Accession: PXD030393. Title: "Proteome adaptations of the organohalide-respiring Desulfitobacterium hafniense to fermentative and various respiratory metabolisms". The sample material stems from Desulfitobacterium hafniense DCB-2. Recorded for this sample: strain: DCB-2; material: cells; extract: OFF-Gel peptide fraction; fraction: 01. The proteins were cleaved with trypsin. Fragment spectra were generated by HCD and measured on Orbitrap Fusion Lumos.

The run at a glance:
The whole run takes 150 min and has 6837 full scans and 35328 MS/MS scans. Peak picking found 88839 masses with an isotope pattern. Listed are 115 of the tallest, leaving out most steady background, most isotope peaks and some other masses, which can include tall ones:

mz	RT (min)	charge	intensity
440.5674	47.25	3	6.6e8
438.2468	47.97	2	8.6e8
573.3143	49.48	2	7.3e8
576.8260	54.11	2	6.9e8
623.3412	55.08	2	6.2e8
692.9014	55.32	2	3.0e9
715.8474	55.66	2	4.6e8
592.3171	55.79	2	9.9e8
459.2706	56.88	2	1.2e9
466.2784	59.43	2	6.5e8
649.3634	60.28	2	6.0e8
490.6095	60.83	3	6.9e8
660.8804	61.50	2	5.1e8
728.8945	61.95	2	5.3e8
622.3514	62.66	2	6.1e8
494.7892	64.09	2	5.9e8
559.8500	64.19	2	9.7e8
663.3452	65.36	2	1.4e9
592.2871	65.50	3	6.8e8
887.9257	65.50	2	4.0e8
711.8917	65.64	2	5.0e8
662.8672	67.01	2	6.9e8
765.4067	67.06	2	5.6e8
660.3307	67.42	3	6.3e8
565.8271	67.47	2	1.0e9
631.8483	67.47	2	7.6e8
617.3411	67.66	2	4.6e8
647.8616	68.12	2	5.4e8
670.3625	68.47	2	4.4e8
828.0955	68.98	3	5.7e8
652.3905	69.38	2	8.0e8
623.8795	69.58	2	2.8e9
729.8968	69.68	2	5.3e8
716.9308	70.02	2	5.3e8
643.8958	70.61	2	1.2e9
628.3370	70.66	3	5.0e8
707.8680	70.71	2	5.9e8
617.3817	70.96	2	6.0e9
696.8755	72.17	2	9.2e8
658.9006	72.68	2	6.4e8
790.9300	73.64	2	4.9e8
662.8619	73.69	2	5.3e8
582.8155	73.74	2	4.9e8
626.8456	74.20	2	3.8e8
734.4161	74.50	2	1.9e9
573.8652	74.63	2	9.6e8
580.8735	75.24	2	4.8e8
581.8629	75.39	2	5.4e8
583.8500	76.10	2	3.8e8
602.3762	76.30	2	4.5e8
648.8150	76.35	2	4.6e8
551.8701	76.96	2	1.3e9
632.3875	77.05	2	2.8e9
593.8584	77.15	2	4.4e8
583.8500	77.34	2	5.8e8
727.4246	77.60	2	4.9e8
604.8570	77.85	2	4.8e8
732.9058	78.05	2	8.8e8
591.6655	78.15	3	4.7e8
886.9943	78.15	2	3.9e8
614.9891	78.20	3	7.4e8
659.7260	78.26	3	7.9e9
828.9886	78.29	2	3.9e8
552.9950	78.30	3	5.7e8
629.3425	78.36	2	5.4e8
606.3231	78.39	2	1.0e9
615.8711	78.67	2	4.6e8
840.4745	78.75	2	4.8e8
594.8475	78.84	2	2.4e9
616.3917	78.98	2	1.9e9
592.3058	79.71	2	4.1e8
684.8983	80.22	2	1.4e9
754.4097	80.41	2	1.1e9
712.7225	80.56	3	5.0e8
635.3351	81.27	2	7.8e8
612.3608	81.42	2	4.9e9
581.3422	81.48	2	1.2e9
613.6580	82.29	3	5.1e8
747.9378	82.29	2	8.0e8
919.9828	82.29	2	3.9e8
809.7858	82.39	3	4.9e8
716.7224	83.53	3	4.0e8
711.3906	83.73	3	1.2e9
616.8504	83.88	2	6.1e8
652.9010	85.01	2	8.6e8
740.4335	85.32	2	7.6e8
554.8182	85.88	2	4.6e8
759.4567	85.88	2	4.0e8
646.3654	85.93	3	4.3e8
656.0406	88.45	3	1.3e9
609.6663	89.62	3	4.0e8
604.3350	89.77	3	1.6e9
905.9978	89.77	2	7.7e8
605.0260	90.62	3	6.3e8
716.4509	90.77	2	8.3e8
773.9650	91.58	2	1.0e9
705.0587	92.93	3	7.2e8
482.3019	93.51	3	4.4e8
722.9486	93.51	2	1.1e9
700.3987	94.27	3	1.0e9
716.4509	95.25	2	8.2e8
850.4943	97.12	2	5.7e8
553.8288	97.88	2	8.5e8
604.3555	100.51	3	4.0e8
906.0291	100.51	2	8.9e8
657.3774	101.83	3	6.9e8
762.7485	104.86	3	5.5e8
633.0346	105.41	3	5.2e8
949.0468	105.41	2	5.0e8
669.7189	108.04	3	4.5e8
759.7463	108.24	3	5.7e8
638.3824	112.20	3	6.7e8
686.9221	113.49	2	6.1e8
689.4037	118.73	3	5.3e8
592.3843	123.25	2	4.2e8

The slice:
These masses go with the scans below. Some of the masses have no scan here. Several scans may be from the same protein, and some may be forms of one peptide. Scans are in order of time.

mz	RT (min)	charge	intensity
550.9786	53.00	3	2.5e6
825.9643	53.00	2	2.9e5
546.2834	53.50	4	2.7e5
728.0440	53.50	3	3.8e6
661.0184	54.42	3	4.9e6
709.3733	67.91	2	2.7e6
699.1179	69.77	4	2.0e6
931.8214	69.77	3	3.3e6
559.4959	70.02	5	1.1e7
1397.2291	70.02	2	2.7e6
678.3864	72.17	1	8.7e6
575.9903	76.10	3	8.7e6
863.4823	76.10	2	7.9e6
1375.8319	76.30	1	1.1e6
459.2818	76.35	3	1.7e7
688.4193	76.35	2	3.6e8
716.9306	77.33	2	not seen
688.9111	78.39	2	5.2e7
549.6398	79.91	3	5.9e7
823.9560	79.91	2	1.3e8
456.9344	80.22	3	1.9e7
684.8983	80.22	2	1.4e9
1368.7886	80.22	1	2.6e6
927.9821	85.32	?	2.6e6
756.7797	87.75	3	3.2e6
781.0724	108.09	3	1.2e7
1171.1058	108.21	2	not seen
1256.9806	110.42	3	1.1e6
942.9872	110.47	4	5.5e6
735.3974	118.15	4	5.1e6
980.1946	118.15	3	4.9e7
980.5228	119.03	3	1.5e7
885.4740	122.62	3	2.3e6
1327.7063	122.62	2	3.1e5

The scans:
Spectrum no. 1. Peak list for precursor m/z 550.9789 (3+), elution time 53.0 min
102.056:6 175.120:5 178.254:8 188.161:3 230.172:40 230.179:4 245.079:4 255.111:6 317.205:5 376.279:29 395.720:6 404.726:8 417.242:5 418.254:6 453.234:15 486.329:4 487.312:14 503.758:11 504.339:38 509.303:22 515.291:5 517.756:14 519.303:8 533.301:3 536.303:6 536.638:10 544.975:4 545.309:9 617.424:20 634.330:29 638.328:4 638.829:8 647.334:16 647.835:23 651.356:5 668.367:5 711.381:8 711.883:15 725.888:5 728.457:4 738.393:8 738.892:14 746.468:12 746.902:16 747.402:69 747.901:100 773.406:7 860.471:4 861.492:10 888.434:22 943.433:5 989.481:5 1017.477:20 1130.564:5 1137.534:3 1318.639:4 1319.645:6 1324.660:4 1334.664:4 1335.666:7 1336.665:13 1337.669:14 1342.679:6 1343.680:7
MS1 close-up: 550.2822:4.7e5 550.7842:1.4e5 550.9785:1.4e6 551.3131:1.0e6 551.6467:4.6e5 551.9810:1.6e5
Matched peaks: 102.056 [imm. E], 230.172 [intact tag], 317.205 [b_1], 376.279 [y_1], 395.720 [b_5²⁺], 418.254 [b_2], 453.234 [b_6²⁺], 486.329 [y_2-H2O], 487.312 [y_2-NH3], 504.339 [y_2], 509.303 [y_6²⁺], 517.756 [b_7²⁺], 519.303 [b_3], 544.975 [prec-H2O³⁺], 617.424 [y_3], 634.330 [b_4], 638.328 [b_9²⁺], 728.457 [y_4-H2O], 746.468 [y_4], 773.406 [b_5-NH3], 861.492 [y_5], 888.434 [b_6-NH3], 1017.477 [b_7-NH3], 1130.564 [b_8-NH3]
Peptide matches:
- (+229.16)-STTDRDEIQK(+229.16): confident
Source protein: Flagellin (Dhaf_4189, B8FTV4)

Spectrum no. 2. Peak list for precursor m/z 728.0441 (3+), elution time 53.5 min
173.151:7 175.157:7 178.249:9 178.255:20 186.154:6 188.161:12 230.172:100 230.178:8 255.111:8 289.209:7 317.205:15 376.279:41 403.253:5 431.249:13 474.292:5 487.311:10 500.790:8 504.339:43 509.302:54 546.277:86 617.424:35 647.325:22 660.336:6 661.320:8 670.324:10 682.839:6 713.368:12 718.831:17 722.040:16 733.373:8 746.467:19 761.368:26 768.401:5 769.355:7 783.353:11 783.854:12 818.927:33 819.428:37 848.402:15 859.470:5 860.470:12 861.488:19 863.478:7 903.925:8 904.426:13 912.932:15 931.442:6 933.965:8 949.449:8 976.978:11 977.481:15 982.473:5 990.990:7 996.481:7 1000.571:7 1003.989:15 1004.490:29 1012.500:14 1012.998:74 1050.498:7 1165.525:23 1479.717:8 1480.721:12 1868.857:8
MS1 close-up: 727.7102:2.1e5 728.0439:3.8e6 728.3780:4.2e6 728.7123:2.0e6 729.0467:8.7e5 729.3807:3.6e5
Against scan 1, the neutral mass is about 531.20 Da heavier. Recurring here: scan 1's b_1, y_1, y_2, y_3, y_4, y_5 and y_6²⁺. Shifted by that mass, divided by the ion's charge: scan 1's b_2 to 949.449 (b_7 here), b_3 to 1050.498 (b_8 here), b_4 to 1165.525 (b_9 here), b_5²⁺ to 661.320 (b_10²⁺ here), b_6²⁺ to 718.831 (b_11²⁺ here).
Matched peaks: 230.172 [intact tag], 289.209 [a_1], 317.205 [b_1], 376.279 [y_1], 403.253 [a_2], 431.249 [b_2], 487.311 [y_2-NH3], 500.790 [y_6-NH3²⁺], 504.339 [y_2], 509.302 [y_6²⁺], 546.277 [b_3], 617.424 [y_3], 647.325 [b_4], 661.320 [b_10²⁺], 718.831 [b_11²⁺], 722.040 [prec-H2O³⁺], 733.373 [a_5], 746.467 [y_4], 761.368 [b_5], 768.401 [y_11²⁺], 783.353 [b_12²⁺], 783.854 [b_12²⁺+i], 818.927 [y_12²⁺], 819.428 [y_12²⁺+i], 848.402 [b_6], 861.488 [y_5], 903.925 [b_14²⁺], 904.426 [b_14²⁺+i], 931.442 [b_7-H2O], 949.449 [b_7], 1000.571 [y_6-NH3], 1050.498 [b_8], 1165.525 [b_9]
Peptide matches:
- (+229.16)-SNDTNSTTDRDEIQK(+229.16): confident
Source protein: Flagellin (Dhaf_4189, B8FTV4)

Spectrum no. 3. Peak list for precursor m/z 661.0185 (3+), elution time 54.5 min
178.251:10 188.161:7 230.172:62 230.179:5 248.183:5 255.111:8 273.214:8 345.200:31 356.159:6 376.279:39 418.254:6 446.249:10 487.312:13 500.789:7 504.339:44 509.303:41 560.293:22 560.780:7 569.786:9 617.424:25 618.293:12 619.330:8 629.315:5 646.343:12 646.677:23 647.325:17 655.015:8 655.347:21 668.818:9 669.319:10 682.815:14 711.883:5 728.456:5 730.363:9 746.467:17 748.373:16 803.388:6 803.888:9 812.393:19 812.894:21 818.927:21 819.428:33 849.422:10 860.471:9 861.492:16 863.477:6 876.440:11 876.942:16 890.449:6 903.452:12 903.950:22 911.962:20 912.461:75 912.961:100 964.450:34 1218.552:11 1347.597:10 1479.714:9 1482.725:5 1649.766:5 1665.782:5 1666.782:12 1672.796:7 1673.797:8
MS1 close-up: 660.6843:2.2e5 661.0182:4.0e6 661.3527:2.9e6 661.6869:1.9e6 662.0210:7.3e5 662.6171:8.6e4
Against scan 2, this peptide measures about 201.08 Da lighter. Shared peaks include scan 2's y_1, y_2, y_3, y_4, y_5, y_6²⁺ and y_12²⁺. Moved by the same mass: scan 2's b_3 to 345.200 (b_1 here), b_4 to 446.249 (b_2 here), b_5 to 560.293 (b_3 here), b_6 to 647.325 (b_4 here), b_7 to 748.373 (b_5 here).
Matched peaks: 230.172 [intact tag], 345.200 [b_1], 376.279 [y_1], 418.254 [a_2], 446.249 [b_2], 487.312 [y_2-NH3], 500.789 [y_6-NH3²⁺], 504.339 [y_2], 509.303 [y_6²⁺], 560.293 [b_3], 560.780 [b_8²⁺], 617.424 [y_3], 618.293 [b_9²⁺], 619.330 [a_4], 629.315 [b_4-H2O], 647.325 [b_4], 655.015 [prec-H2O³⁺], 655.347 [prec-NH3³⁺], 682.815 [b_10²⁺], 728.456 [y_4-H2O], 730.363 [b_5-H2O], 746.467 [y_4], 748.373 [b_5], 803.388 [b_12²⁺], 803.888 [b_12²⁺+i], 818.927 [y_12²⁺], 819.428 [y_12²⁺+i], 849.422 [b_6], 861.492 [y_5], 964.450 [b_7], 1218.552 [b_9-NH3], 1347.597 [b_10-NH3]
Peptide matches:
- (+229.16)-DTNSTTDRDEIQK(+229.16): confident
Source protein: Flagellin (Dhaf_4189, B8FTV4)

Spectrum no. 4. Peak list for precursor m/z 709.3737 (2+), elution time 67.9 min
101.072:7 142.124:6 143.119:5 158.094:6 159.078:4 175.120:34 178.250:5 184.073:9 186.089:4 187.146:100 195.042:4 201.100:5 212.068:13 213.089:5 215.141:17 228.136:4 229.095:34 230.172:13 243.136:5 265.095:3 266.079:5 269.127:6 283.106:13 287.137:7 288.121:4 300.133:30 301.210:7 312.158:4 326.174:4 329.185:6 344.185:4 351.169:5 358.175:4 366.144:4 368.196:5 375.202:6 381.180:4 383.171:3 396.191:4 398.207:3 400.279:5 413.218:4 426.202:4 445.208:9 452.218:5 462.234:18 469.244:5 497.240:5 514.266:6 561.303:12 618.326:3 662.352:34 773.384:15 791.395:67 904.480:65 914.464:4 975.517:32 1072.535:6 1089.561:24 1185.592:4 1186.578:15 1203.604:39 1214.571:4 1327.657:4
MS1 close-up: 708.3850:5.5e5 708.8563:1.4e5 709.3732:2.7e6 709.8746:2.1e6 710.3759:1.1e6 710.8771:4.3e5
Matched peaks: 158.094 [y_1-NH3], 159.078 [int(SA)], 175.120 [y_1], 186.089 [int(NA)], 187.146 [a_2], 201.100 [int(NN-CO)], 215.141 [b_2], 228.136 [int(IN)], 229.095 [int(NN)], 243.136 [int(IE)], 287.137 [y_2-NH3], 288.121 [int(SAE)], 300.133 [int(NNA)], 312.158 [b_3-NH3], 326.174 [int(IET-H2O)], 329.185 [b_3], 344.185 [int(IET)], 358.175 [y_3-NH3], 375.202 [y_3], 413.218 [int(INNA)], 426.202 [b_4-NH3], 445.208 [y_4-NH3], 462.234 [y_4], 497.240 [b_5-NH3], 514.266 [b_5], 561.303 [y_5], 662.352 [y_6], 773.384 [y_7-H2O], 791.395 [y_7], 904.480 [y_8], 975.517 [y_9], 1072.535 [y_10-NH3], 1089.561 [y_10], 1185.592 [y_11-H2O], 1186.578 [y_11-NH3], 1203.604 [y_11]
Peptide matches:
- TINNAIETVSAER: confident
Source protein: Flagellin (Dhaf_4189, B8FTV4)

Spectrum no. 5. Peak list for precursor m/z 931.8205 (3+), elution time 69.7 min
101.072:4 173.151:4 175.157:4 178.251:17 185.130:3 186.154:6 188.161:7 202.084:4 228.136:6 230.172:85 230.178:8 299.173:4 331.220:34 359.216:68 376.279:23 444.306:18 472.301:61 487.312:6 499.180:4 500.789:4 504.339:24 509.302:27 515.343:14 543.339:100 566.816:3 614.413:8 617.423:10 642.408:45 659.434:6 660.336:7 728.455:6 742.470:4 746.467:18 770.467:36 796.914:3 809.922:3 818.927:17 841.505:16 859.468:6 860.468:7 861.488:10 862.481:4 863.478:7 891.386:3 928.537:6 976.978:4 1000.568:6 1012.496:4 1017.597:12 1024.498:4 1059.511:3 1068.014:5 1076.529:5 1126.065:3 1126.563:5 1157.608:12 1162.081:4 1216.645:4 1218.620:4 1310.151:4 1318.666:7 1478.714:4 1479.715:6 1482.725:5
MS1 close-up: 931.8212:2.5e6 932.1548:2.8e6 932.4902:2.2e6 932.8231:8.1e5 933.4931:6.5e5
Against scan 2, the neutral mass is about 611.33 Da heavier. The peaks in common include scan 2's y_1, y_2, y_3, y_4, y_5, y_6²⁺ and y_12²⁺. Shifted by that mass, divided by the ion's charge: scan 2's b_1 to 928.537 (b_7 here), b_3 to 1157.608 (b_9 here), b_11²⁺ to 1024.498 (b_17²⁺ here).
Matched peaks: 101.072 [imm. Q], 185.130 [int(LA)], 202.084 [int(SN)], 228.136 [int(VQ)], 230.172 [intact tag], 299.173 [int(AVQ)], 331.220 [a_1], 359.216 [b_1], 376.279 [y_1], 444.306 [a_2], 472.301 [b_2], 487.312 [y_2-NH3], 500.789 [y_6-NH3²⁺], 504.339 [y_2], 509.302 [y_6²⁺], 515.343 [a_3], 543.339 [b_3], 566.816 [y_7²⁺], 614.413 [a_4], 617.423 [y_3], 642.408 [b_4], 728.455 [y_4-H2O], 742.470 [a_5], 746.467 [y_4], 770.467 [b_5], 809.922 [y_12-H2O²⁺], 818.927 [y_12²⁺], 841.505 [b_6], 861.488 [y_5], 928.537 [b_7], 976.978 [y_15²⁺], 1000.568 [y_6-NH3], 1012.496 [y_16²⁺], 1017.597 [y_6], 1024.498 [b_17²⁺], 1068.014 [y_17-NH3²⁺], 1076.529 [y_17²⁺], 1126.065 [y_18²⁺], 1126.563 [y_18²⁺+i], 1157.608 [b_9], 1216.645 [y_8-NH3]
Peptide matches:
- (+229.16)-ELAVQASNDTNSTTDRDEIQK(+229.16): confident
Source protein: Flagellin (Dhaf_4189, B8FTV4)

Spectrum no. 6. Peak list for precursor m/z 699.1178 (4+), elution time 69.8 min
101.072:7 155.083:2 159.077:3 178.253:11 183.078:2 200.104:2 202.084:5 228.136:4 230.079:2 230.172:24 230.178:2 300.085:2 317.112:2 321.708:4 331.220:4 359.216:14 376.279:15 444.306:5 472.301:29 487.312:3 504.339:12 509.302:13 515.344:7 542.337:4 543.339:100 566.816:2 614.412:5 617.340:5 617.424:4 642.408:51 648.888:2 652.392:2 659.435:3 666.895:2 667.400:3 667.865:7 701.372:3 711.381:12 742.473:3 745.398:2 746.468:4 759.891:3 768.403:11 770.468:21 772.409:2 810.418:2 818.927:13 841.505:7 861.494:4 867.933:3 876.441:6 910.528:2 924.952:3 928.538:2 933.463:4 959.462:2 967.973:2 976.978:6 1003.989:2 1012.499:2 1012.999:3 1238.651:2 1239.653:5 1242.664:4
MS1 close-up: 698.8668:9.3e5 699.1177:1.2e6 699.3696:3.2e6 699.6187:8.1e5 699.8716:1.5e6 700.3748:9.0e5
Same neutral mass as scan 5, in a different charge state and at about the same time. Recurring here: that scan's y_3, y_4, y_5, y_6²⁺, y_7²⁺, y_12²⁺, y_15²⁺ and y_16²⁺.
Matched peaks: 101.072 [imm. Q], 159.077 [int(AS)], 200.104 [int(QA)], 202.084 [int(SN)], 228.136 [int(VQ)], 230.079 [int(ND)], 230.172 [intact tag], 317.112 [int(SND)], 331.220 [a_1], 359.216 [b_1], 376.279 [y_1], 444.306 [a_2], 472.301 [b_2], 487.312 [y_2-NH3], 504.339 [y_2], 509.302 [y_6²⁺], 515.344 [a_3], 543.339 [b_3], 566.816 [y_7²⁺], 614.412 [a_4], 617.340 [y_8²⁺], 617.424 [y_3], 642.408 [b_4], 667.865 [y_9²⁺], 711.381 [y_10²⁺], 742.473 [a_5], 746.468 [y_4], 759.891 [y_11-NH3²⁺], 768.403 [y_11²⁺], 770.468 [b_5], 810.418 [y_12-NH3²⁺], 818.927 [y_12²⁺], 841.505 [b_6], 861.494 [y_5], 867.933 [y_13-NH3²⁺], 876.441 [y_13²⁺], 910.528 [b_7-H2O], 924.952 [y_14-NH3²⁺], 928.538 [b_7], 933.463 [y_14²⁺], 967.973 [y_15-H2O²⁺], 976.978 [y_15²⁺], 1003.989 [y_16-NH3²⁺], 1012.499 [y_16²⁺], 1012.999 [y_16²⁺+i]
Peptide matches:
- (+229.16)-ELAVQASNDTNSTTDRDEIQK(+229.16): confident
Source protein: Flagellin (Dhaf_4189, B8FTV4)

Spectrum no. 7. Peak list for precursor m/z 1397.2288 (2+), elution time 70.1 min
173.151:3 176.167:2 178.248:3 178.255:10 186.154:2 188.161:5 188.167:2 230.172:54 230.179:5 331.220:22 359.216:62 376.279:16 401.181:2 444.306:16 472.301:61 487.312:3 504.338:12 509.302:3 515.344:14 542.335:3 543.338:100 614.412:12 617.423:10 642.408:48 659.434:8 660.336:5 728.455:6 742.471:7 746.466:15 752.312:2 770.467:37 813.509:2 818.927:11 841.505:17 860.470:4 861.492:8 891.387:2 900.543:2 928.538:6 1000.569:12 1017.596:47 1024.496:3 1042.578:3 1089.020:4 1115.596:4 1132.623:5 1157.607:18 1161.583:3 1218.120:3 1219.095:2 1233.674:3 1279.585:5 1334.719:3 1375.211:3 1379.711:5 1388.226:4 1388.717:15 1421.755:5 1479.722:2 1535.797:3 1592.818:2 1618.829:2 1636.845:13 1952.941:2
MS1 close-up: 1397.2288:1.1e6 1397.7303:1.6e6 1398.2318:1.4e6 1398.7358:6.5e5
Same neutral mass as scan 6, at another charge and at about the same time. Shared peaks include that scan's b_6, b_7, y_1, y_2, y_3, y_4, y_5 and y_12²⁺.
Matched peaks: 230.172 [intact tag], 331.220 [a_1], 359.216 [b_1], 376.279 [y_1], 401.181 [int(RDE)], 444.306 [a_2], 472.301 [b_2], 487.312 [y_2-NH3], 504.338 [y_2], 515.344 [a_3], 543.338 [b_3], 614.412 [a_4], 617.423 [y_3], 642.408 [b_4], 728.455 [y_4-H2O], 742.471 [a_5], 746.466 [y_4], 770.467 [b_5], 813.509 [a_6], 818.927 [y_12²⁺], 841.505 [b_6], 861.492 [y_5], 900.543 [a_7], 928.538 [b_7], 1000.569 [y_6-NH3], 1017.596 [y_6], 1024.496 [b_17²⁺], 1042.578 [b_8], 1089.020 [b_18²⁺], 1115.596 [y_7-NH3], 1132.623 [y_7], 1157.607 [b_9], 1161.583 [y_19²⁺], 1218.120 [y_20²⁺], 1233.674 [y_8], 1334.719 [y_9], 1388.226 [prec-H2O²⁺], 1388.717 [prec-NH3²⁺], 1421.755 [y_10], 1535.797 [y_11], 1618.829 [y_12-H2O], 1636.845 [y_12], 1952.941 [y_15]
Peptide matches:
- (+229.16)-ELAVQASNDTNSTTDRDEIQK(+229.16): confident
Source protein: Flagellin (Dhaf_4189, B8FTV4)

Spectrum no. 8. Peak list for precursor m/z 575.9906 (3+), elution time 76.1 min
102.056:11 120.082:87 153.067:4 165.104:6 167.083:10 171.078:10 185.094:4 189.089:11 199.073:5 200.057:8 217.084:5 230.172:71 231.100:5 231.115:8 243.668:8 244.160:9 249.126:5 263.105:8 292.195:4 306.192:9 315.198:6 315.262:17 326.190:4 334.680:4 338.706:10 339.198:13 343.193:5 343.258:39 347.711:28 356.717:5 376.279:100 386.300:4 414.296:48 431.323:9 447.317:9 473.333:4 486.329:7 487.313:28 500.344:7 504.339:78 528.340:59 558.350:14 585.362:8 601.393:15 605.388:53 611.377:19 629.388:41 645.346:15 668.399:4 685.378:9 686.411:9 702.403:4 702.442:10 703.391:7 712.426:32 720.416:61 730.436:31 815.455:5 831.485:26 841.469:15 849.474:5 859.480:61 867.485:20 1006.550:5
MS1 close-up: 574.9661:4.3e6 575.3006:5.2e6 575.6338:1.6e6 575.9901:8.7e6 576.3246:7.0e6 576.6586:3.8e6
Matched peaks: 102.056 [imm. E], 120.082 [imm. F], 189.089 [int(N(+0.98)T-CO)], 199.073 [int(N(+0.98)T-H2O)], 217.084 [int(N(+0.98)T)], 230.172 [intact tag], 231.100 [int(TE)], 244.160 [y_2-NH3²⁺], 263.105 [int(FN(+0.98))], 315.262 [a_1], 343.258 [b_1], 376.279 [y_1], 386.300 [a_2], 414.296 [b_2], 486.329 [y_2-H2O], 487.313 [y_2-NH3], 500.344 [a_3], 504.339 [y_2], 528.340 [b_3], 601.393 [a_4], 605.388 [y_3], 611.377 [b_4-H2O], 629.388 [b_4], 702.403 [y_4-H2O], 702.442 [a_5], 703.391 [y_4-NH3], 712.426 [b_5-H2O], 720.416 [y_4], 730.436 [b_5], 831.485 [a_6], 841.469 [b_6-H2O], 849.474 [y_5-H2O], 859.480 [b_6], 867.485 [y_5], 1006.550 [b_7]
Peptide matches:
- (+229.16)-IANTTEFN(+0.98)TQK(+229.16): confident
Source protein: Flagellin (Dhaf_4189, B8FTV4)

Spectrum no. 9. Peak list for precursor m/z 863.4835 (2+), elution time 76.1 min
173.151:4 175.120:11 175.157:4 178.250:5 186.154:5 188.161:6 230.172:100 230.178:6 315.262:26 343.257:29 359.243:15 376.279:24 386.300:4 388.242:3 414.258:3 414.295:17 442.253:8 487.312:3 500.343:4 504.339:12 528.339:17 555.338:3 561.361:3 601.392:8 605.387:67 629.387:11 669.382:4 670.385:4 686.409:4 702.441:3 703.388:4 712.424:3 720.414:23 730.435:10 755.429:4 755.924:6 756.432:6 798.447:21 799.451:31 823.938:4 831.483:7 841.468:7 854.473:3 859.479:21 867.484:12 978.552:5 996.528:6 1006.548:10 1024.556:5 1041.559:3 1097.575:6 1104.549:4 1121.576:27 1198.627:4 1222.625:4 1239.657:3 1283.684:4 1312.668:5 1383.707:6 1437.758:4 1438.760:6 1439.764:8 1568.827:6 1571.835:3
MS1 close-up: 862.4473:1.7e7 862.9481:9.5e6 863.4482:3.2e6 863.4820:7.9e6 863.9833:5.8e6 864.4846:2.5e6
The same neutral mass as scan 8, at another charge and at about the same time. Recurring here: scan 8's b_5, b_6, b_7, y_1, y_2, y_3, y_4 and y_5.
Matched peaks: 230.172 [intact tag], 315.262 [a_1], 343.257 [b_1], 376.279 [y_1], 386.300 [a_2], 414.295 [b_2], 487.312 [y_2-NH3], 500.343 [a_3], 504.339 [y_2], 528.339 [b_3], 601.392 [a_4], 605.387 [y_3], 629.387 [b_4], 702.441 [a_5], 703.388 [y_4-NH3], 712.424 [b_5-H2O], 720.414 [y_4], 730.435 [b_5], 831.483 [a_6], 841.468 [b_6-H2O], 854.473 [prec-H2O²⁺], 859.479 [b_6], 867.484 [y_5], 978.552 [a_7], 996.528 [y_6], 1006.548 [b_7], 1097.575 [y_7], 1104.549 [b_8-NH3], 1121.576 [b_8], 1198.627 [y_8], 1222.625 [b_9], 1312.668 [y_9], 1383.707 [y_10]
Peptide matches:
- (+229.16)-IANTTEFN(+0.98)TQK(+229.16): confident
Source protein: Flagellin (Dhaf_4189, B8FTV4)

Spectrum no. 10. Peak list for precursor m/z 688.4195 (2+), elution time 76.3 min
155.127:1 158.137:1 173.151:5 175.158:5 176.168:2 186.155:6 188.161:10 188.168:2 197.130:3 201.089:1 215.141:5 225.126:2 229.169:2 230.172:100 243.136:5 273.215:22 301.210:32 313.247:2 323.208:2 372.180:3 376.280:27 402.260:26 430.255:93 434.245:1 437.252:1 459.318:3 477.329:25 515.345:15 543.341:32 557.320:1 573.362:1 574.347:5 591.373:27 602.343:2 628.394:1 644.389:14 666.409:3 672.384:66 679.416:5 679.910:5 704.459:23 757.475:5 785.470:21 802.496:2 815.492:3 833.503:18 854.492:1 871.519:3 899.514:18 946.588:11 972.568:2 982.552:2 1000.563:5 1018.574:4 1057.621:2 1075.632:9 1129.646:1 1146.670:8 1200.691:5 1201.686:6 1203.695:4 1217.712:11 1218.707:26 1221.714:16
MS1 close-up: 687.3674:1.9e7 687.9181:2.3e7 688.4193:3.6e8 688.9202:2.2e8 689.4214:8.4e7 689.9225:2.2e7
Matched peaks: 215.141 [int(EI-CO)], 225.126 [int(EI-H2O)], 230.172 [intact tag], 243.136 [int(EI)], 273.215 [a_1], 301.210 [b_1], 372.180 [int(EIE)], 376.280 [y_1], 402.260 [a_2], 430.255 [b_2], 459.318 [y_2-H2O], 477.329 [y_2], 515.345 [a_3], 543.341 [b_3], 573.362 [y_3-H2O], 574.347 [y_3-NH3], 591.373 [y_3], 644.389 [a_4], 672.384 [b_4], 679.416 [prec-H2O²⁺], 679.910 [prec-NH3²⁺], 704.459 [y_4], 757.475 [a_5], 785.470 [b_5], 815.492 [y_5-H2O], 833.503 [y_5], 871.519 [a_6], 899.514 [b_6], 946.588 [y_6], 972.568 [a_7], 982.552 [b_7-H2O], 1000.563 [b_7], 1057.621 [y_7-H2O], 1075.632 [y_7]
Peptide matches:
- (+229.16)-AEIELNTK(+229.16): confident
Source protein: Flagellin (Dhaf_4189, B8FTV4)

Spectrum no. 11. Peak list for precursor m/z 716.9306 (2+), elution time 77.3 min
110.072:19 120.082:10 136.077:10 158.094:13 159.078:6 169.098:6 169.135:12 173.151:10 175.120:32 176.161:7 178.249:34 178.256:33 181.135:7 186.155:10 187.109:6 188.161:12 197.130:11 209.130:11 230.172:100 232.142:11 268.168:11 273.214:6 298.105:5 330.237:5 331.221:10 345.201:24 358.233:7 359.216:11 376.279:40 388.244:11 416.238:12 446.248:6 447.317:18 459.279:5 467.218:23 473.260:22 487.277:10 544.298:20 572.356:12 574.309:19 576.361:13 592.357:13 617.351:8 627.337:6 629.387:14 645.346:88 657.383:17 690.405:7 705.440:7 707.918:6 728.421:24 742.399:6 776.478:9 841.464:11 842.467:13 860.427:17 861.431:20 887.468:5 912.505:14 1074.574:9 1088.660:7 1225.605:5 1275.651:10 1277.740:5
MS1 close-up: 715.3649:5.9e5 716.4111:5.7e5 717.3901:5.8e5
Matched peaks: 230.172 [intact tag], 345.201 [b_1], 376.279 [y_1], 388.244 [a_2], 416.238 [b_2], 459.279 [a_3], 487.277 [b_3], 544.298 [b_4], 592.357 [y_3], 629.387 [a_5], 657.383 [b_5], 705.440 [y_4], 728.421 [b_6], 776.478 [y_5], 1088.660 [y_9]
Peptide matches:
- (+229.16)-DAAGLAISEK(+229.16): confident
Source protein: Flagellin (Dhaf_4189, B8FTV4)

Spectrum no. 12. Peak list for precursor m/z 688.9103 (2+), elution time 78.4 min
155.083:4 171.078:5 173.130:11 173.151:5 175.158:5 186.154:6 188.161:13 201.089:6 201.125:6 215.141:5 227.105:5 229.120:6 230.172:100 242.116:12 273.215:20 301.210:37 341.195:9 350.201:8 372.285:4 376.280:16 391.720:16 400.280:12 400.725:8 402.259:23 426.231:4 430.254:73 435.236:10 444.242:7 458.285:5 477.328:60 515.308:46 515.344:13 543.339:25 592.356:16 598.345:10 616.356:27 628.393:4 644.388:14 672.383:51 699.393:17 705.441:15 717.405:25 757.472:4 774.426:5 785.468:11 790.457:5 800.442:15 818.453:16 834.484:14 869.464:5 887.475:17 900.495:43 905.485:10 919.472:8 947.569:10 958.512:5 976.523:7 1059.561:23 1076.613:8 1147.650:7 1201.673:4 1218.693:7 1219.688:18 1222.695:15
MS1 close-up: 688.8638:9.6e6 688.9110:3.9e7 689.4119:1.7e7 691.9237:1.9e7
Relative to scan 10, the neutral mass is about 0.98 Da heavier. Shared peaks include that scan's b_1, b_2, b_3, b_4, b_5, y_1 and y_2. Shifted by that mass: that scan's b_6 to 900.495, y_3 to 592.356, y_4 to 705.441, y_5 to 834.484, y_6 to 947.569.
Matched peaks: 201.125 [int(LN(+0.98)-CO)], 229.120 [int(LN(+0.98))], 230.172 [intact tag], 273.215 [a_1], 301.210 [b_1], 376.280 [y_1], 402.259 [a_2], 430.254 [b_2], 477.328 [y_2], 515.344 [a_3], 543.339 [b_3], 592.356 [y_3], 644.388 [a_4], 672.383 [b_4], 705.441 [y_4], 757.472 [a_5], 785.468 [b_5], 834.484 [y_5], 900.495 [b_6], 947.569 [y_6], 1076.613 [y_7]
Peptide matches:
- (+229.16)-AEIELN(+0.98)TK(+229.16): confident
Source protein: Flagellin (Dhaf_4189, B8FTV4)

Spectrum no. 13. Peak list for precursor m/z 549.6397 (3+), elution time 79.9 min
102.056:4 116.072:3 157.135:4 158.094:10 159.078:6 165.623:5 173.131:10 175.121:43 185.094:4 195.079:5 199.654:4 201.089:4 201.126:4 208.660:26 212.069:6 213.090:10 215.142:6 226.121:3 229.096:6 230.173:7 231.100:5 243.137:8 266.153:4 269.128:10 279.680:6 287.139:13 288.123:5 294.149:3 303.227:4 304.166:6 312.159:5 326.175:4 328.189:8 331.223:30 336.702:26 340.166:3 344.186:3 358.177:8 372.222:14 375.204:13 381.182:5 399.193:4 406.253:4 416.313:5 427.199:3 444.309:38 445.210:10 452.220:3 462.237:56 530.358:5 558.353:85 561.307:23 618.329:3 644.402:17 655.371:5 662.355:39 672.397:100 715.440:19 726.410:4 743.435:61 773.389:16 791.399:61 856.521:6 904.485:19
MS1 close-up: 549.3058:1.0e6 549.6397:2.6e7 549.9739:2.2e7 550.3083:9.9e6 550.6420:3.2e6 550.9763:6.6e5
Against scan 4, the neutral mass is about 229.16 Da heavier. Shared peaks include scan 4's y_1, y_3, y_4, y_5, y_6, y_7 and y_8. Shifted by that mass: that scan's b_2 to 444.309, b_3 to 558.353, b_5 to 743.435.
Matched peaks: 102.056 [imm. E], 158.094 [y_1-NH3], 159.078 [int(SA)], 173.131 [int(TV-CO)], 175.121 [y_1], 201.089 [int(AE)], 201.126 [int(TV)], 213.090 [int(ET-H2O)], 215.142 [int(IE-CO)], 229.096 [int(NN)], 230.173 [intact tag], 231.100 [int(ET)], 243.137 [int(IE)], 287.139 [y_2-NH3], 288.123 [int(SAE)], 303.227 [a_1], 304.166 [y_2], 326.175 [int(IET-H2O)], 331.223 [b_1], 344.186 [int(IET)], 358.177 [y_3-NH3], 375.204 [y_3], 416.313 [a_2], 444.309 [b_2], 445.210 [y_4-NH3], 462.237 [y_4], 530.358 [a_3], 558.353 [b_3], 561.307 [y_5], 644.402 [a_4], 655.371 [b_4-NH3], 662.355 [y_6], 672.397 [b_4], 715.440 [a_5], 726.410 [b_5-NH3], 743.435 [b_5], 773.389 [y_7-H2O], 791.399 [y_7], 856.521 [b_6], 904.485 [y_8]
Peptide matches:
- (+229.16)-TINNAIETVSAER: confident
Source protein: Flagellin (Dhaf_4189, B8FTV4)

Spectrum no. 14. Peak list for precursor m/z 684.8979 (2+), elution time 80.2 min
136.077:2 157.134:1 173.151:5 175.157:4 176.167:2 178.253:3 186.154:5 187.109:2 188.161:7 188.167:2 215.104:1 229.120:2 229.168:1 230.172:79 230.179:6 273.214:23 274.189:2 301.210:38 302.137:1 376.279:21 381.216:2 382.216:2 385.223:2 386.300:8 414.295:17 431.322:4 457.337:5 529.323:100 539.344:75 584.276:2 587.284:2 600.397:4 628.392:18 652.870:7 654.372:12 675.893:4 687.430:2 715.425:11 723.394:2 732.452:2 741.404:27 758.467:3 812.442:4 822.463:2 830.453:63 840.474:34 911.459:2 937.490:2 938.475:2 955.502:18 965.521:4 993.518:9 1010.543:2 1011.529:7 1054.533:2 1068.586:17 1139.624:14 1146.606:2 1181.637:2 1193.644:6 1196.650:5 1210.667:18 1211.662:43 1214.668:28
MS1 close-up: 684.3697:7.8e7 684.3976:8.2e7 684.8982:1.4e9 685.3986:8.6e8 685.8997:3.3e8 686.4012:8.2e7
Matched peaks: 136.077 [imm. Y], 187.109 [int(VS)], 215.104 [int(DV)], 229.120 [int(LD)], 230.172 [intact tag], 273.214 [a_1], 301.210 [b_1], 302.137 [int(DVS)], 376.279 [y_1], 386.300 [a_2], 414.295 [b_2], 529.323 [b_3], 539.344 [y_2], 600.397 [a_4], 628.392 [b_4], 654.372 [y_3], 675.893 [prec-H2O²⁺], 687.430 [a_5], 715.425 [b_5], 723.394 [y_4-H2O], 741.404 [y_4], 812.442 [b_6-H2O], 822.463 [y_5-H2O], 830.453 [b_6], 840.474 [y_5], 937.490 [y_6-H2O], 938.475 [y_6-NH3], 955.502 [y_6], 965.521 [a_7], 993.518 [b_7], 1068.586 [y_7]
Peptide matches:
- (+229.16)-ALDVSDYK(+229.16): confident
Source protein: Flagellin (Dhaf_4189, B8FTV4)

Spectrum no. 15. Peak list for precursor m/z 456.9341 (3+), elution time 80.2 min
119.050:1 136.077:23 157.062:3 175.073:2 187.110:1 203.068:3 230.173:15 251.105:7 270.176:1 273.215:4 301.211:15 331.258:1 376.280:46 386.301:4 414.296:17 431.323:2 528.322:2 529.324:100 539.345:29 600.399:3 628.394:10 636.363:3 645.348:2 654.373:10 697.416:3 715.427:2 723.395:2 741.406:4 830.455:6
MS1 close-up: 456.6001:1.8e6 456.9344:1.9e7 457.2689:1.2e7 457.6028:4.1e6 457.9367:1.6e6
Same neutral mass as scan 14, in a different charge state and at about the same time. The peaks in common include scan 14's b_3, b_4, b_5, b_6, y_1, y_2, y_3 and y_4.
Matched peaks: 136.077 [imm. Y], 175.073 [int(SD-CO)], 187.110 [int(VS)], 203.068 [int(SD)], 230.173 [intact tag], 270.176 [y_2²⁺], 273.215 [a_1], 301.211 [b_1], 376.280 [y_1], 386.301 [a_2], 414.296 [b_2], 529.324 [b_3], 539.345 [y_2], 600.399 [a_4], 628.394 [b_4], 636.363 [y_3-H2O], 654.373 [y_3], 697.416 [b_5-H2O], 715.427 [b_5], 723.395 [y_4-H2O], 741.406 [y_4], 830.455 [b_6]
Peptide matches:
- (+229.16)-ALDVSDYK(+229.16): confident
Source protein: Flagellin (Dhaf_4189, B8FTV4)

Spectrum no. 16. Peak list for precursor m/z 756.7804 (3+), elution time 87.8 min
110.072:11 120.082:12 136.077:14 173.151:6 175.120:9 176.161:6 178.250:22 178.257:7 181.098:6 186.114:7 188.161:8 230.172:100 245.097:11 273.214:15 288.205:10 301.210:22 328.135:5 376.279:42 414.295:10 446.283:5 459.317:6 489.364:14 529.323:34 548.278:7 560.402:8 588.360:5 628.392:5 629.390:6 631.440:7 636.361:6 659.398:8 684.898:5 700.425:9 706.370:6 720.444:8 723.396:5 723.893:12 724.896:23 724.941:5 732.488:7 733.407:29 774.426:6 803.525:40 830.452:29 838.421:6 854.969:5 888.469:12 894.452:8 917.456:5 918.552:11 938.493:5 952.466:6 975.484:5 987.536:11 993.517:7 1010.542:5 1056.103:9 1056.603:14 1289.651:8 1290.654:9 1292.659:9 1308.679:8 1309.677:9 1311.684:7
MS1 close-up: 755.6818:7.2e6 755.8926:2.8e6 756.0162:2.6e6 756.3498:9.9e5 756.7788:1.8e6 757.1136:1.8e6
Compared with scan 14, this peptide measures about 899.54 Da heavier. Recurring here: scan 14's b_1, b_2, b_3, b_4, b_6, b_7 and y_1.
Matched peaks: 136.077 [imm. Y], 230.172 [intact tag], 273.214 [a_1], 301.210 [b_1], 376.279 [y_1], 414.295 [b_2], 489.364 [y_2], 529.323 [b_3], 560.402 [y_3], 628.392 [b_4], 631.440 [y_4], 636.361 [int(DYK(+229.16))], 723.396 [int(SDYK(+229.16))], 724.896 [b_9-NH3²⁺], 732.488 [y_5], 733.407 [b_9²⁺], 803.525 [y_6], 830.452 [b_6], 854.969 [b_12²⁺], 918.552 [y_7], 993.517 [b_7]
Peptide matches:
- (+229.16)-ALDVSDYK(+229.16)N(+0.98)ATAAIK(+229.16): confident
Source protein: Flagellin (Dhaf_4189, B8FTV4)

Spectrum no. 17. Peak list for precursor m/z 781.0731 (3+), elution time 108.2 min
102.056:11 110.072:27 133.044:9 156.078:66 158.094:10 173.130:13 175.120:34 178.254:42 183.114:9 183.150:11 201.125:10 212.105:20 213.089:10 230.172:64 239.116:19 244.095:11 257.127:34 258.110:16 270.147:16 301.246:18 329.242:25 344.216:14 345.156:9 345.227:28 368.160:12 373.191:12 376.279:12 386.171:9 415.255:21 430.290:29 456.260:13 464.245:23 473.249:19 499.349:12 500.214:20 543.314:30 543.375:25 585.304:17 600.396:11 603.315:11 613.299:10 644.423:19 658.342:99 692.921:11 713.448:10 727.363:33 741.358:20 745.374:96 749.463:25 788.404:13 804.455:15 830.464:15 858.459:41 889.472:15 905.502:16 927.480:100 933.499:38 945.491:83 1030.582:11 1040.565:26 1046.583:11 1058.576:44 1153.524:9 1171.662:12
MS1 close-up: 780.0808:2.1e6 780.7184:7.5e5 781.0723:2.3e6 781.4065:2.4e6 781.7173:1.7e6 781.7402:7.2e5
Matched peaks: 102.056 [imm. E], 110.072 [imm. H], 156.078 [y_1], 173.130 [int(SI-CO)], 183.114 [int(SI-H2O)], 201.125 [int(SI)], 230.172 [intact tag], 239.116 [y_2-H2O], 244.095 [int(QD)], 257.127 [y_2], 258.110 [int(AEG)], 344.216 [b_1], 368.160 [y_3-H2O], 386.171 [y_3], 415.255 [b_2], 500.214 [y_4], 543.314 [b_3], 613.299 [y_5], 658.342 [b_4], 727.363 [b_5-H2O], 741.358 [y_7], 745.374 [b_5], 830.464 [a_6], 858.459 [b_6], 927.480 [b_7-H2O], 945.491 [b_7], 1030.582 [a_8], 1040.565 [b_8-H2O], 1058.576 [b_8], 1153.524 [y_11-NH3], 1171.662 [b_9]
Peptide matches:
- (+229.16)-NAQDSISLIQTAEGALNETH: confident
Source protein: Flagellin (Dhaf_4189, B8FTV4)

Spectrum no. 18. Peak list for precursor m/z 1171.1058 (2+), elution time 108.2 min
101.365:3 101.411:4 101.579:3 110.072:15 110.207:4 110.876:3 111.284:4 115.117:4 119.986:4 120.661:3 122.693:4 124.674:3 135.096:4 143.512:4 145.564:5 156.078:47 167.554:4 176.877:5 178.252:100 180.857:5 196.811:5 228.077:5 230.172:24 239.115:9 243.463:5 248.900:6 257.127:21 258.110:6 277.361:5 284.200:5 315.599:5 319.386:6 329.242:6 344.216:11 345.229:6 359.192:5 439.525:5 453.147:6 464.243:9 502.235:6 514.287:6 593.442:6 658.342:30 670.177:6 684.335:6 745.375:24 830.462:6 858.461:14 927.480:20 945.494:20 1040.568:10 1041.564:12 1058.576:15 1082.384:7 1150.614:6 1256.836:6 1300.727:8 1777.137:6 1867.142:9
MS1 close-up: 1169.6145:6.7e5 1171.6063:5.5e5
Same neutral mass as scan 17, at another charge and at about the same time. The peaks in common include that scan's b_1, b_4, b_5, b_6, b_7, b_8, y_1 and y_2.
Matched peaks: 110.072 [imm. H], 156.078 [y_1], 230.172 [intact tag], 239.115 [y_2-H2O], 257.127 [y_2], 258.110 [int(AEG)], 344.216 [b_1], 658.342 [b_4], 684.335 [y_6], 745.375 [b_5], 830.462 [a_6], 858.461 [b_6], 927.480 [b_7-H2O], 945.494 [b_7], 1040.568 [b_8-H2O], 1041.564 [b_8-H2O+i], 1058.576 [b_8]
Peptide matches:
- (+229.16)-NAQDSISLIQTAEGALNETH: fairly confident
Source protein: Flagellin (Dhaf_4189, B8FTV4)

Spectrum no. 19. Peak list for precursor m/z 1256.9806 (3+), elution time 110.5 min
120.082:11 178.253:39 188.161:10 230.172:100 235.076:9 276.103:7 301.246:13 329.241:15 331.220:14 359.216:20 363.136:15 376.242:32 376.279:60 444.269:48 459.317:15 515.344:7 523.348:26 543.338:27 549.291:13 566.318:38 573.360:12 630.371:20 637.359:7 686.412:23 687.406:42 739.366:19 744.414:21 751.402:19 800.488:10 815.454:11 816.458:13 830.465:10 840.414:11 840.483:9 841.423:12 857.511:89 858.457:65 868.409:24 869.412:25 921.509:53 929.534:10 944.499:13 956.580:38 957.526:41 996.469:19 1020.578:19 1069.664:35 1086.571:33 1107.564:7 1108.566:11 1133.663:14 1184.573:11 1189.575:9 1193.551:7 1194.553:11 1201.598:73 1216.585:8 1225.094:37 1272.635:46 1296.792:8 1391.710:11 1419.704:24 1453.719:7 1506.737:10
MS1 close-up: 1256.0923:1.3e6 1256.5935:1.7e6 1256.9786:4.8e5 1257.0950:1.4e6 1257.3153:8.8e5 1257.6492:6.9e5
Matched peaks: 120.082 [imm. F], 230.172 [intact tag], 235.076 [int(SM(+15.99))], 276.103 [int(M(+15.99)Q)], 301.246 [a_1], 329.241 [b_1], 363.136 [int(SM(+15.99)Q)], 376.279 [y_1], 444.269 [b_2], 459.317 [y_2-CH4SO], 515.344 [a_3], 543.338 [b_3], 573.360 [y_3-CH4SO], 630.371 [b_4], 637.359 [y_3], 687.406 [y_4-CH4SO], 744.414 [b_5], 751.402 [y_4], 800.488 [y_5-CH4SO], 830.465 [a_6], 857.511 [y_6-CH4SO], 858.457 [b_6], 921.509 [y_6], 929.534 [a_7], 956.580 [y_7-CH4SO], 957.526 [b_7], 1020.578 [y_7], 1069.664 [y_8-CH4SO], 1086.571 [b_8], 1133.663 [y_8], 1184.573 [b_9-NH3], 1201.598 [b_9], 1272.635 [b_10], 1296.792 [y_10-CH4SO], 1391.710 [a_11], 1419.704 [b_11], 1506.737 [b_12]
Peptide matches:
- (+229.16)-VDVSNNVEDAFSM(+15.99)QIGANSGQNILVGINNM(+15.99)K(+229.16): confident
Source protein: Flagellin (Dhaf_4189, B8FTV4)

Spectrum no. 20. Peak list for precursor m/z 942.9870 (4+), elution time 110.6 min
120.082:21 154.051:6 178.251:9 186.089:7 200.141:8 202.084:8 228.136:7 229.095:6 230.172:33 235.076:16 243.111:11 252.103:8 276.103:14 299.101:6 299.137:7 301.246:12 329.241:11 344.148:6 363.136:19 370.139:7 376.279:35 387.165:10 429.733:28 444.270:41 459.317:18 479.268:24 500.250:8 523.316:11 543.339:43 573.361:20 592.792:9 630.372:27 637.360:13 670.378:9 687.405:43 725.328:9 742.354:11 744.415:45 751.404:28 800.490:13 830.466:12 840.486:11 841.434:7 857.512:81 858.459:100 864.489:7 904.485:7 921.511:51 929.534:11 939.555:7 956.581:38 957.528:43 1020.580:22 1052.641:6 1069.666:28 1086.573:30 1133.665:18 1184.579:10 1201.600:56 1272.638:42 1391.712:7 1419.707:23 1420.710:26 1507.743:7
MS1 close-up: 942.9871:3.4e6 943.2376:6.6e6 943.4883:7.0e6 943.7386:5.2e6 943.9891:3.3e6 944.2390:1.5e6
The same neutral mass as scan 19, in a different charge state and at about the same time. Recurring here: that scan's b_10, b_11, y_1, y_3, y_4, y_6, y_7 and y_8.
Matched peaks: 120.082 [imm. F], 186.089 [int(AN)], 200.141 [int(NI-CO)], 202.084 [int(SN)], 228.136 [int(NI)], 229.095 [int(NN)], 230.172 [intact tag], 235.076 [int(SM(+15.99))], 243.111 [int(QN)], 276.103 [int(M(+15.99)Q)], 301.246 [a_1], 329.241 [b_1], 344.148 [int(VED)], 363.136 [int(SM(+15.99)Q)], 376.279 [y_1], 387.165 [int(NSGQ)], 444.270 [b_2], 459.317 [y_2-CH4SO], 523.316 [y_2], 543.339 [b_3], 573.361 [y_3-CH4SO], 630.372 [b_4], 637.360 [y_3], 687.405 [y_4-CH4SO], 744.415 [b_5], 751.404 [y_4], 800.490 [y_5-CH4SO], 830.466 [a_6], 841.434 [b_6-NH3], 857.512 [y_6-CH4SO], 858.459 [b_6], 864.489 [y_5], 904.485 [y_6-NH3], 921.511 [y_6], 929.534 [a_7], 956.581 [y_7-CH4SO], 957.528 [b_7], 1020.580 [y_7], 1069.666 [y_8-CH4SO], 1086.573 [b_8], 1133.665 [y_8], 1184.579 [b_9-NH3], 1201.600 [b_9], 1272.638 [b_10], 1391.712 [a_11], 1419.707 [b_11], 1420.710 [b_11+i]
Peptide matches:
- (+229.16)-VDVSNNVEDAFSM(+15.99)QIGANSGQNILVGINNM(+15.99)K(+229.16): confident
Source protein: Flagellin (Dhaf_4189, B8FTV4)

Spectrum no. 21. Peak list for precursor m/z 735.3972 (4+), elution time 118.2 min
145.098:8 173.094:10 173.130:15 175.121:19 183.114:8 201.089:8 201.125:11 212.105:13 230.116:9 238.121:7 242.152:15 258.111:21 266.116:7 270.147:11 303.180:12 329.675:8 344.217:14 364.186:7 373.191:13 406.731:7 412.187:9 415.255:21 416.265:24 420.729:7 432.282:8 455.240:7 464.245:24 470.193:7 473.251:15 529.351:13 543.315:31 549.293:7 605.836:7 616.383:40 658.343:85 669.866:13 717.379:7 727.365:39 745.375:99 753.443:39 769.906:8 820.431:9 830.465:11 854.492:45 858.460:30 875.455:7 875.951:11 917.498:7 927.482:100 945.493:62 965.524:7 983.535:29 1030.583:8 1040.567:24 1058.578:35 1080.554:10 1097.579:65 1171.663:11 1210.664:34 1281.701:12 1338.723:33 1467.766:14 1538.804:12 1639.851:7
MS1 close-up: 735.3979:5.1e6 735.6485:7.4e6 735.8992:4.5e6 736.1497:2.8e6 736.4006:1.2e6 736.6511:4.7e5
Relative to scan 17, the neutral mass is about 597.36 Da heavier. Shared peaks include scan 17's b_2, b_3, b_4, b_5, b_6, b_7, b_8 and b_9. Shifted by that mass: that scan's y_1 to 753.443 (y_6 here), y_2 to 854.492 (y_7 here), y_3 to 983.535 (y_8 here), y_4 to 1097.579 (y_9 here), y_5 to 1210.664 (y_10 here).
Matched peaks: 145.098 [int(TA-CO)], 173.094 [int(TA)], 173.130 [int(SI-CO)], 175.121 [y_1], 183.114 [int(SI-H2O)], 201.089 [int(AE)], 201.125 [int(SI)], 212.105 [int(QT-H2O)], 230.116 [int(QT)], 242.152 [int(IQ)], 258.111 [int(AEG)], 303.180 [y_2], 344.217 [b_1], 415.255 [b_2], 416.265 [y_3], 529.351 [y_4], 543.315 [b_3], 549.293 [y_9²⁺], 605.836 [y_10²⁺], 616.383 [y_5], 658.343 [b_4], 669.866 [y_12²⁺], 717.379 [a_5], 727.365 [b_5-H2O], 745.375 [b_5], 753.443 [y_6], 769.906 [y_14²⁺], 820.431 [y_15²⁺], 830.465 [a_6], 854.492 [y_7], 858.460 [b_6], 875.455 [y_16-H2O²⁺], 875.951 [y_16-NH3²⁺], 917.498 [a_7], 927.482 [b_7-H2O], 945.493 [b_7], 965.524 [y_8-H2O], 983.535 [y_8], 1030.583 [a_8], 1040.567 [b_8-H2O], 1058.578 [b_8], 1080.554 [y_9-NH3], 1097.579 [y_9], 1171.663 [b_9], 1210.664 [y_10], 1281.701 [y_11], 1338.723 [y_12], 1467.766 [y_13], 1538.804 [y_14], 1639.851 [y_15]
Peptide matches:
- (+229.16)-NAQDSISLIQTAEGALNETHSILQR: confident
Source protein: Flagellin (Dhaf_4189, B8FTV4)

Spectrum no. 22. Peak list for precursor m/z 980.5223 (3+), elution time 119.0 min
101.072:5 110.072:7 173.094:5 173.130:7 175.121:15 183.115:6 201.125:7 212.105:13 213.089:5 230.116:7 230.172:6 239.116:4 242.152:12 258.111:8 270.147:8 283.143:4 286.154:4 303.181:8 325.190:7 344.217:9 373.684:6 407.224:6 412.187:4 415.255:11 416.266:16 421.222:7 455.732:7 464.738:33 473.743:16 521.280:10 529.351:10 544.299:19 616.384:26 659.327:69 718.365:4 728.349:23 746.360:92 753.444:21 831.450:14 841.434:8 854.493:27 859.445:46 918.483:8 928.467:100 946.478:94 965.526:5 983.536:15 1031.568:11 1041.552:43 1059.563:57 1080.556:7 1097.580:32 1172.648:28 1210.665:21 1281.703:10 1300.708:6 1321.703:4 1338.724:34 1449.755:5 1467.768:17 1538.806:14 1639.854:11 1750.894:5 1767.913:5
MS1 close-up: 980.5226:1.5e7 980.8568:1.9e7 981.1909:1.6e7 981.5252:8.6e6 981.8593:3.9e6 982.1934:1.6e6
Against scan 21, the neutral mass is about 0.99 Da heavier. Recurring here: that scan's y_8, y_9, y_10, y_11, y_12, y_13, y_14 and y_15. Moved by the same mass: that scan's b_3 to 544.299, b_4 to 659.327, b_5 to 746.360, b_6 to 859.445, b_7 to 946.478.
Matched peaks: 101.072 [imm. Q], 110.072 [imm. H], 173.094 [int(TA)], 173.130 [int(SI-CO)], 175.121 [y_1], 183.115 [int(SI-H2O)], 201.125 [int(SI)], 212.105 [int(QT-H2O)], 230.116 [int(QT)], 230.172 [intact tag], 239.116 [int(TH)], 242.152 [int(IQ)], 258.111 [int(AEG)], 286.154 [y_2-NH3], 303.181 [y_2], 344.217 [b_1], 415.255 [b_2], 416.266 [y_3], 529.351 [y_4], 544.299 [b_3], 616.384 [y_5], 659.327 [b_4], 718.365 [a_5], 728.349 [b_5-H2O], 746.360 [b_5], 753.444 [y_6], 831.450 [a_6], 841.434 [b_6-H2O], 854.493 [y_7], 859.445 [b_6], 918.483 [a_7], 928.467 [b_7-H2O], 946.478 [b_7], 965.526 [y_8-H2O], 983.536 [y_8], 1031.568 [a_8], 1041.552 [b_8-H2O], 1059.563 [b_8], 1080.556 [y_9-NH3], 1097.580 [y_9], 1172.648 [b_9], 1210.665 [y_10], 1281.703 [y_11], 1300.708 [b_10], 1321.703 [y_12-NH3], 1338.724 [y_12], 1449.755 [y_13-H2O], 1467.768 [y_13], 1538.806 [y_14], 1639.854 [y_15], 1750.894 [y_16-NH3], 1767.913 [y_16]
Peptide matches:
- (+229.16)-NAQ(+0.98)DSISLIQTAEGALNETHSILQR: confident
Source protein: Flagellin (Dhaf_4189, B8FTV4)

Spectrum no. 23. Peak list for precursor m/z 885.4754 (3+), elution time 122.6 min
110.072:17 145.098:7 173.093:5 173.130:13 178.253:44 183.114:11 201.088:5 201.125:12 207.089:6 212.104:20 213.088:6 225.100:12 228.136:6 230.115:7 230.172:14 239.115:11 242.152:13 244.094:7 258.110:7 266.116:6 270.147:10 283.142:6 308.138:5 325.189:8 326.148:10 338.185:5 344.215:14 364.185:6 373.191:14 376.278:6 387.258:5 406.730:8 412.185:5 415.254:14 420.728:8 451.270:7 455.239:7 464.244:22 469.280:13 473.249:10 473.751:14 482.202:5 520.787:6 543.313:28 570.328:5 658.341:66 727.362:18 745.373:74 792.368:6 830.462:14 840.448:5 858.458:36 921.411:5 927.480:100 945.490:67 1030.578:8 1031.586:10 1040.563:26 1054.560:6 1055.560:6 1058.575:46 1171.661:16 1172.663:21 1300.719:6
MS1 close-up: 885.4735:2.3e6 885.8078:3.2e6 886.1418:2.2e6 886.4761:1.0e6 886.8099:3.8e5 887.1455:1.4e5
Relative to scan 21, this peptide measures about 284.16 Da lighter. The peaks in common include scan 21's b_2, b_3, b_4, b_5, b_6, b_7, b_8 and b_9. Moved by the same mass: scan 21's y_6 to 469.280 (y_4 here), y_7 to 570.328 (y_5 here), y_12 to 1054.560 (y_10 here).
Matched peaks: 110.072 [imm. H], 145.098 [int(TA-CO)], 173.093 [int(TA)], 173.130 [int(SI-CO)], 183.114 [int(SI-H2O)], 201.088 [int(AE)], 201.125 [int(SI)], 207.089 [int(HS-H2O)], 212.104 [int(QT-H2O)], 225.100 [int(HS)], 228.136 [int(LN)], 230.115 [int(QT)], 230.172 [intact tag], 239.115 [int(TH)], 242.152 [int(IQ)], 244.094 [int(QD)], 258.110 [int(AEG)], 308.138 [int(THS-H2O)], 326.148 [int(THS)], 338.185 [int(HSI)], 344.215 [b_1], 387.258 [a_2], 415.254 [b_2], 451.270 [y_4-H2O], 455.239 [y_8-NH3²⁺], 469.280 [y_4], 482.202 [int(NETH)], 543.313 [b_3], 570.328 [y_5], 658.341 [b_4], 727.362 [b_5-H2O], 745.373 [b_5], 830.462 [a_6], 840.448 [b_6-H2O], 858.458 [b_6], 927.480 [b_7-H2O], 945.490 [b_7], 1030.578 [a_8], 1031.586 [a_8+i], 1040.563 [b_8-H2O], 1054.560 [y_10], 1055.560 [y_10+i], 1058.575 [b_8], 1171.661 [b_9], 1172.663 [b_9+i]
Peptide matches:
- (+229.16)-NAQDSISLIQTAEGALNETHSIL: confident
Source protein: Flagellin (Dhaf_4189, B8FTV4)

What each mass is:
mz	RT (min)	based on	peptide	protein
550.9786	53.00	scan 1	(+229.16)-STTDRDEIQK(+229.16)	Flagellin (B8FTV4)
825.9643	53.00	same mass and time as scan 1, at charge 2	(+229.16)-STTDRDEIQK(+229.16)	Flagellin (B8FTV4)
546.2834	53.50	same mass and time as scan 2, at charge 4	(+229.16)-SNDTNSTTDRDEIQK(+229.16)	Flagellin (B8FTV4)
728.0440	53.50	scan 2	(+229.16)-SNDTNSTTDRDEIQK(+229.16)	Flagellin (B8FTV4)
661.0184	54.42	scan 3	(+229.16)-DTNSTTDRDEIQK(+229.16)	Flagellin (B8FTV4)
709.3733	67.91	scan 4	TINNAIETVSAER	Flagellin (B8FTV4)
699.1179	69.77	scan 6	(+229.16)-ELAVQASNDTNSTTDRDEIQK(+229.16)	Flagellin (B8FTV4)
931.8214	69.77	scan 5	(+229.16)-ELAVQASNDTNSTTDRDEIQK(+229.16)	Flagellin (B8FTV4)
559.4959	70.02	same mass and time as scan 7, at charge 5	(+229.16)-ELAVQASNDTNSTTDRDEIQK(+229.16)	Flagellin (B8FTV4)
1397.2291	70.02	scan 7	(+229.16)-ELAVQASNDTNSTTDRDEIQK(+229.16)	Flagellin (B8FTV4)
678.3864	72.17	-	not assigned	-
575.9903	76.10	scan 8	(+229.16)-IANTTEFN(+0.98)TQK(+229.16)	Flagellin (B8FTV4)
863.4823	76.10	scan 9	(+229.16)-IANTTEFN(+0.98)TQK(+229.16)	Flagellin (B8FTV4)
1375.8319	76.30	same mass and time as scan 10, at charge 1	(+229.16)-AEIELNTK(+229.16)	Flagellin (B8FTV4)
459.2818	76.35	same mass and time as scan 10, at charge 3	(+229.16)-AEIELNTK(+229.16)	Flagellin (B8FTV4)
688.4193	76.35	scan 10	(+229.16)-AEIELNTK(+229.16)	Flagellin (B8FTV4)
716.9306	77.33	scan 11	(+229.16)-DAAGLAISEK(+229.16)	Flagellin (B8FTV4)
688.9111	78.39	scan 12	(+229.16)-AEIELN(+0.98)TK(+229.16)	Flagellin (B8FTV4)
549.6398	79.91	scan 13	(+229.16)-TINNAIETVSAER	Flagellin (B8FTV4)
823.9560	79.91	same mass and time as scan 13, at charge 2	(+229.16)-TINNAIETVSAER	Flagellin (B8FTV4)
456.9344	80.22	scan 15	(+229.16)-ALDVSDYK(+229.16)	Flagellin (B8FTV4)
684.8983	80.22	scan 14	(+229.16)-ALDVSDYK(+229.16)	Flagellin (B8FTV4)
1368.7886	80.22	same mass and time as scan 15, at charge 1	(+229.16)-ALDVSDYK(+229.16)	Flagellin (B8FTV4)
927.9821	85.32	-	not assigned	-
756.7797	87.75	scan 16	(+229.16)-ALDVSDYK(+229.16)N(+0.98)ATAAIK(+229.16)	Flagellin (B8FTV4)
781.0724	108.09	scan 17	(+229.16)-NAQDSISLIQTAEGALNETH	Flagellin (B8FTV4)
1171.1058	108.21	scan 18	(+229.16)-NAQDSISLIQTAEGALNETH	Flagellin (B8FTV4)
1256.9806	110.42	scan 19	(+229.16)-VDVSNNVEDAFSM(+15.99)QIGANSGQNILVGINNM(+15.99)K(+229.16)	Flagellin (B8FTV4)
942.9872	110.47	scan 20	(+229.16)-VDVSNNVEDAFSM(+15.99)QIGANSGQNILVGINNM(+15.99)K(+229.16)	Flagellin (B8FTV4)
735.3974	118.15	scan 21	(+229.16)-NAQDSISLIQTAEGALNETHSILQR	Flagellin (B8FTV4)
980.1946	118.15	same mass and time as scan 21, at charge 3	(+229.16)-NAQDSISLIQTAEGALNETHSILQR	Flagellin (B8FTV4)
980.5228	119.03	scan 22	(+229.16)-NAQ(+0.98)DSISLIQTAEGALNETHSILQR	Flagellin (B8FTV4)
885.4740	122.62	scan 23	(+229.16)-NAQDSISLIQTAEGALNETHSIL	Flagellin (B8FTV4)
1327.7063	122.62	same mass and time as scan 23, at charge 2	(+229.16)-NAQDSISLIQTAEGALNETHSIL	Flagellin (B8FTV4)

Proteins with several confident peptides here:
- Scans 1, 2, 3, 4, 5, 6, 7, 8, 9, 10, 11, 12, 13, 14, 15, 16, 17, 18, 19, 20, 21, 22 and 23: 14 peptides of Flagellin (Dhaf_4189, B8FTV4). These scans cover residues 42-51, 65-89, 92-112, 124-134, 151-158, 243-273 and 286-313 of its 385 residues.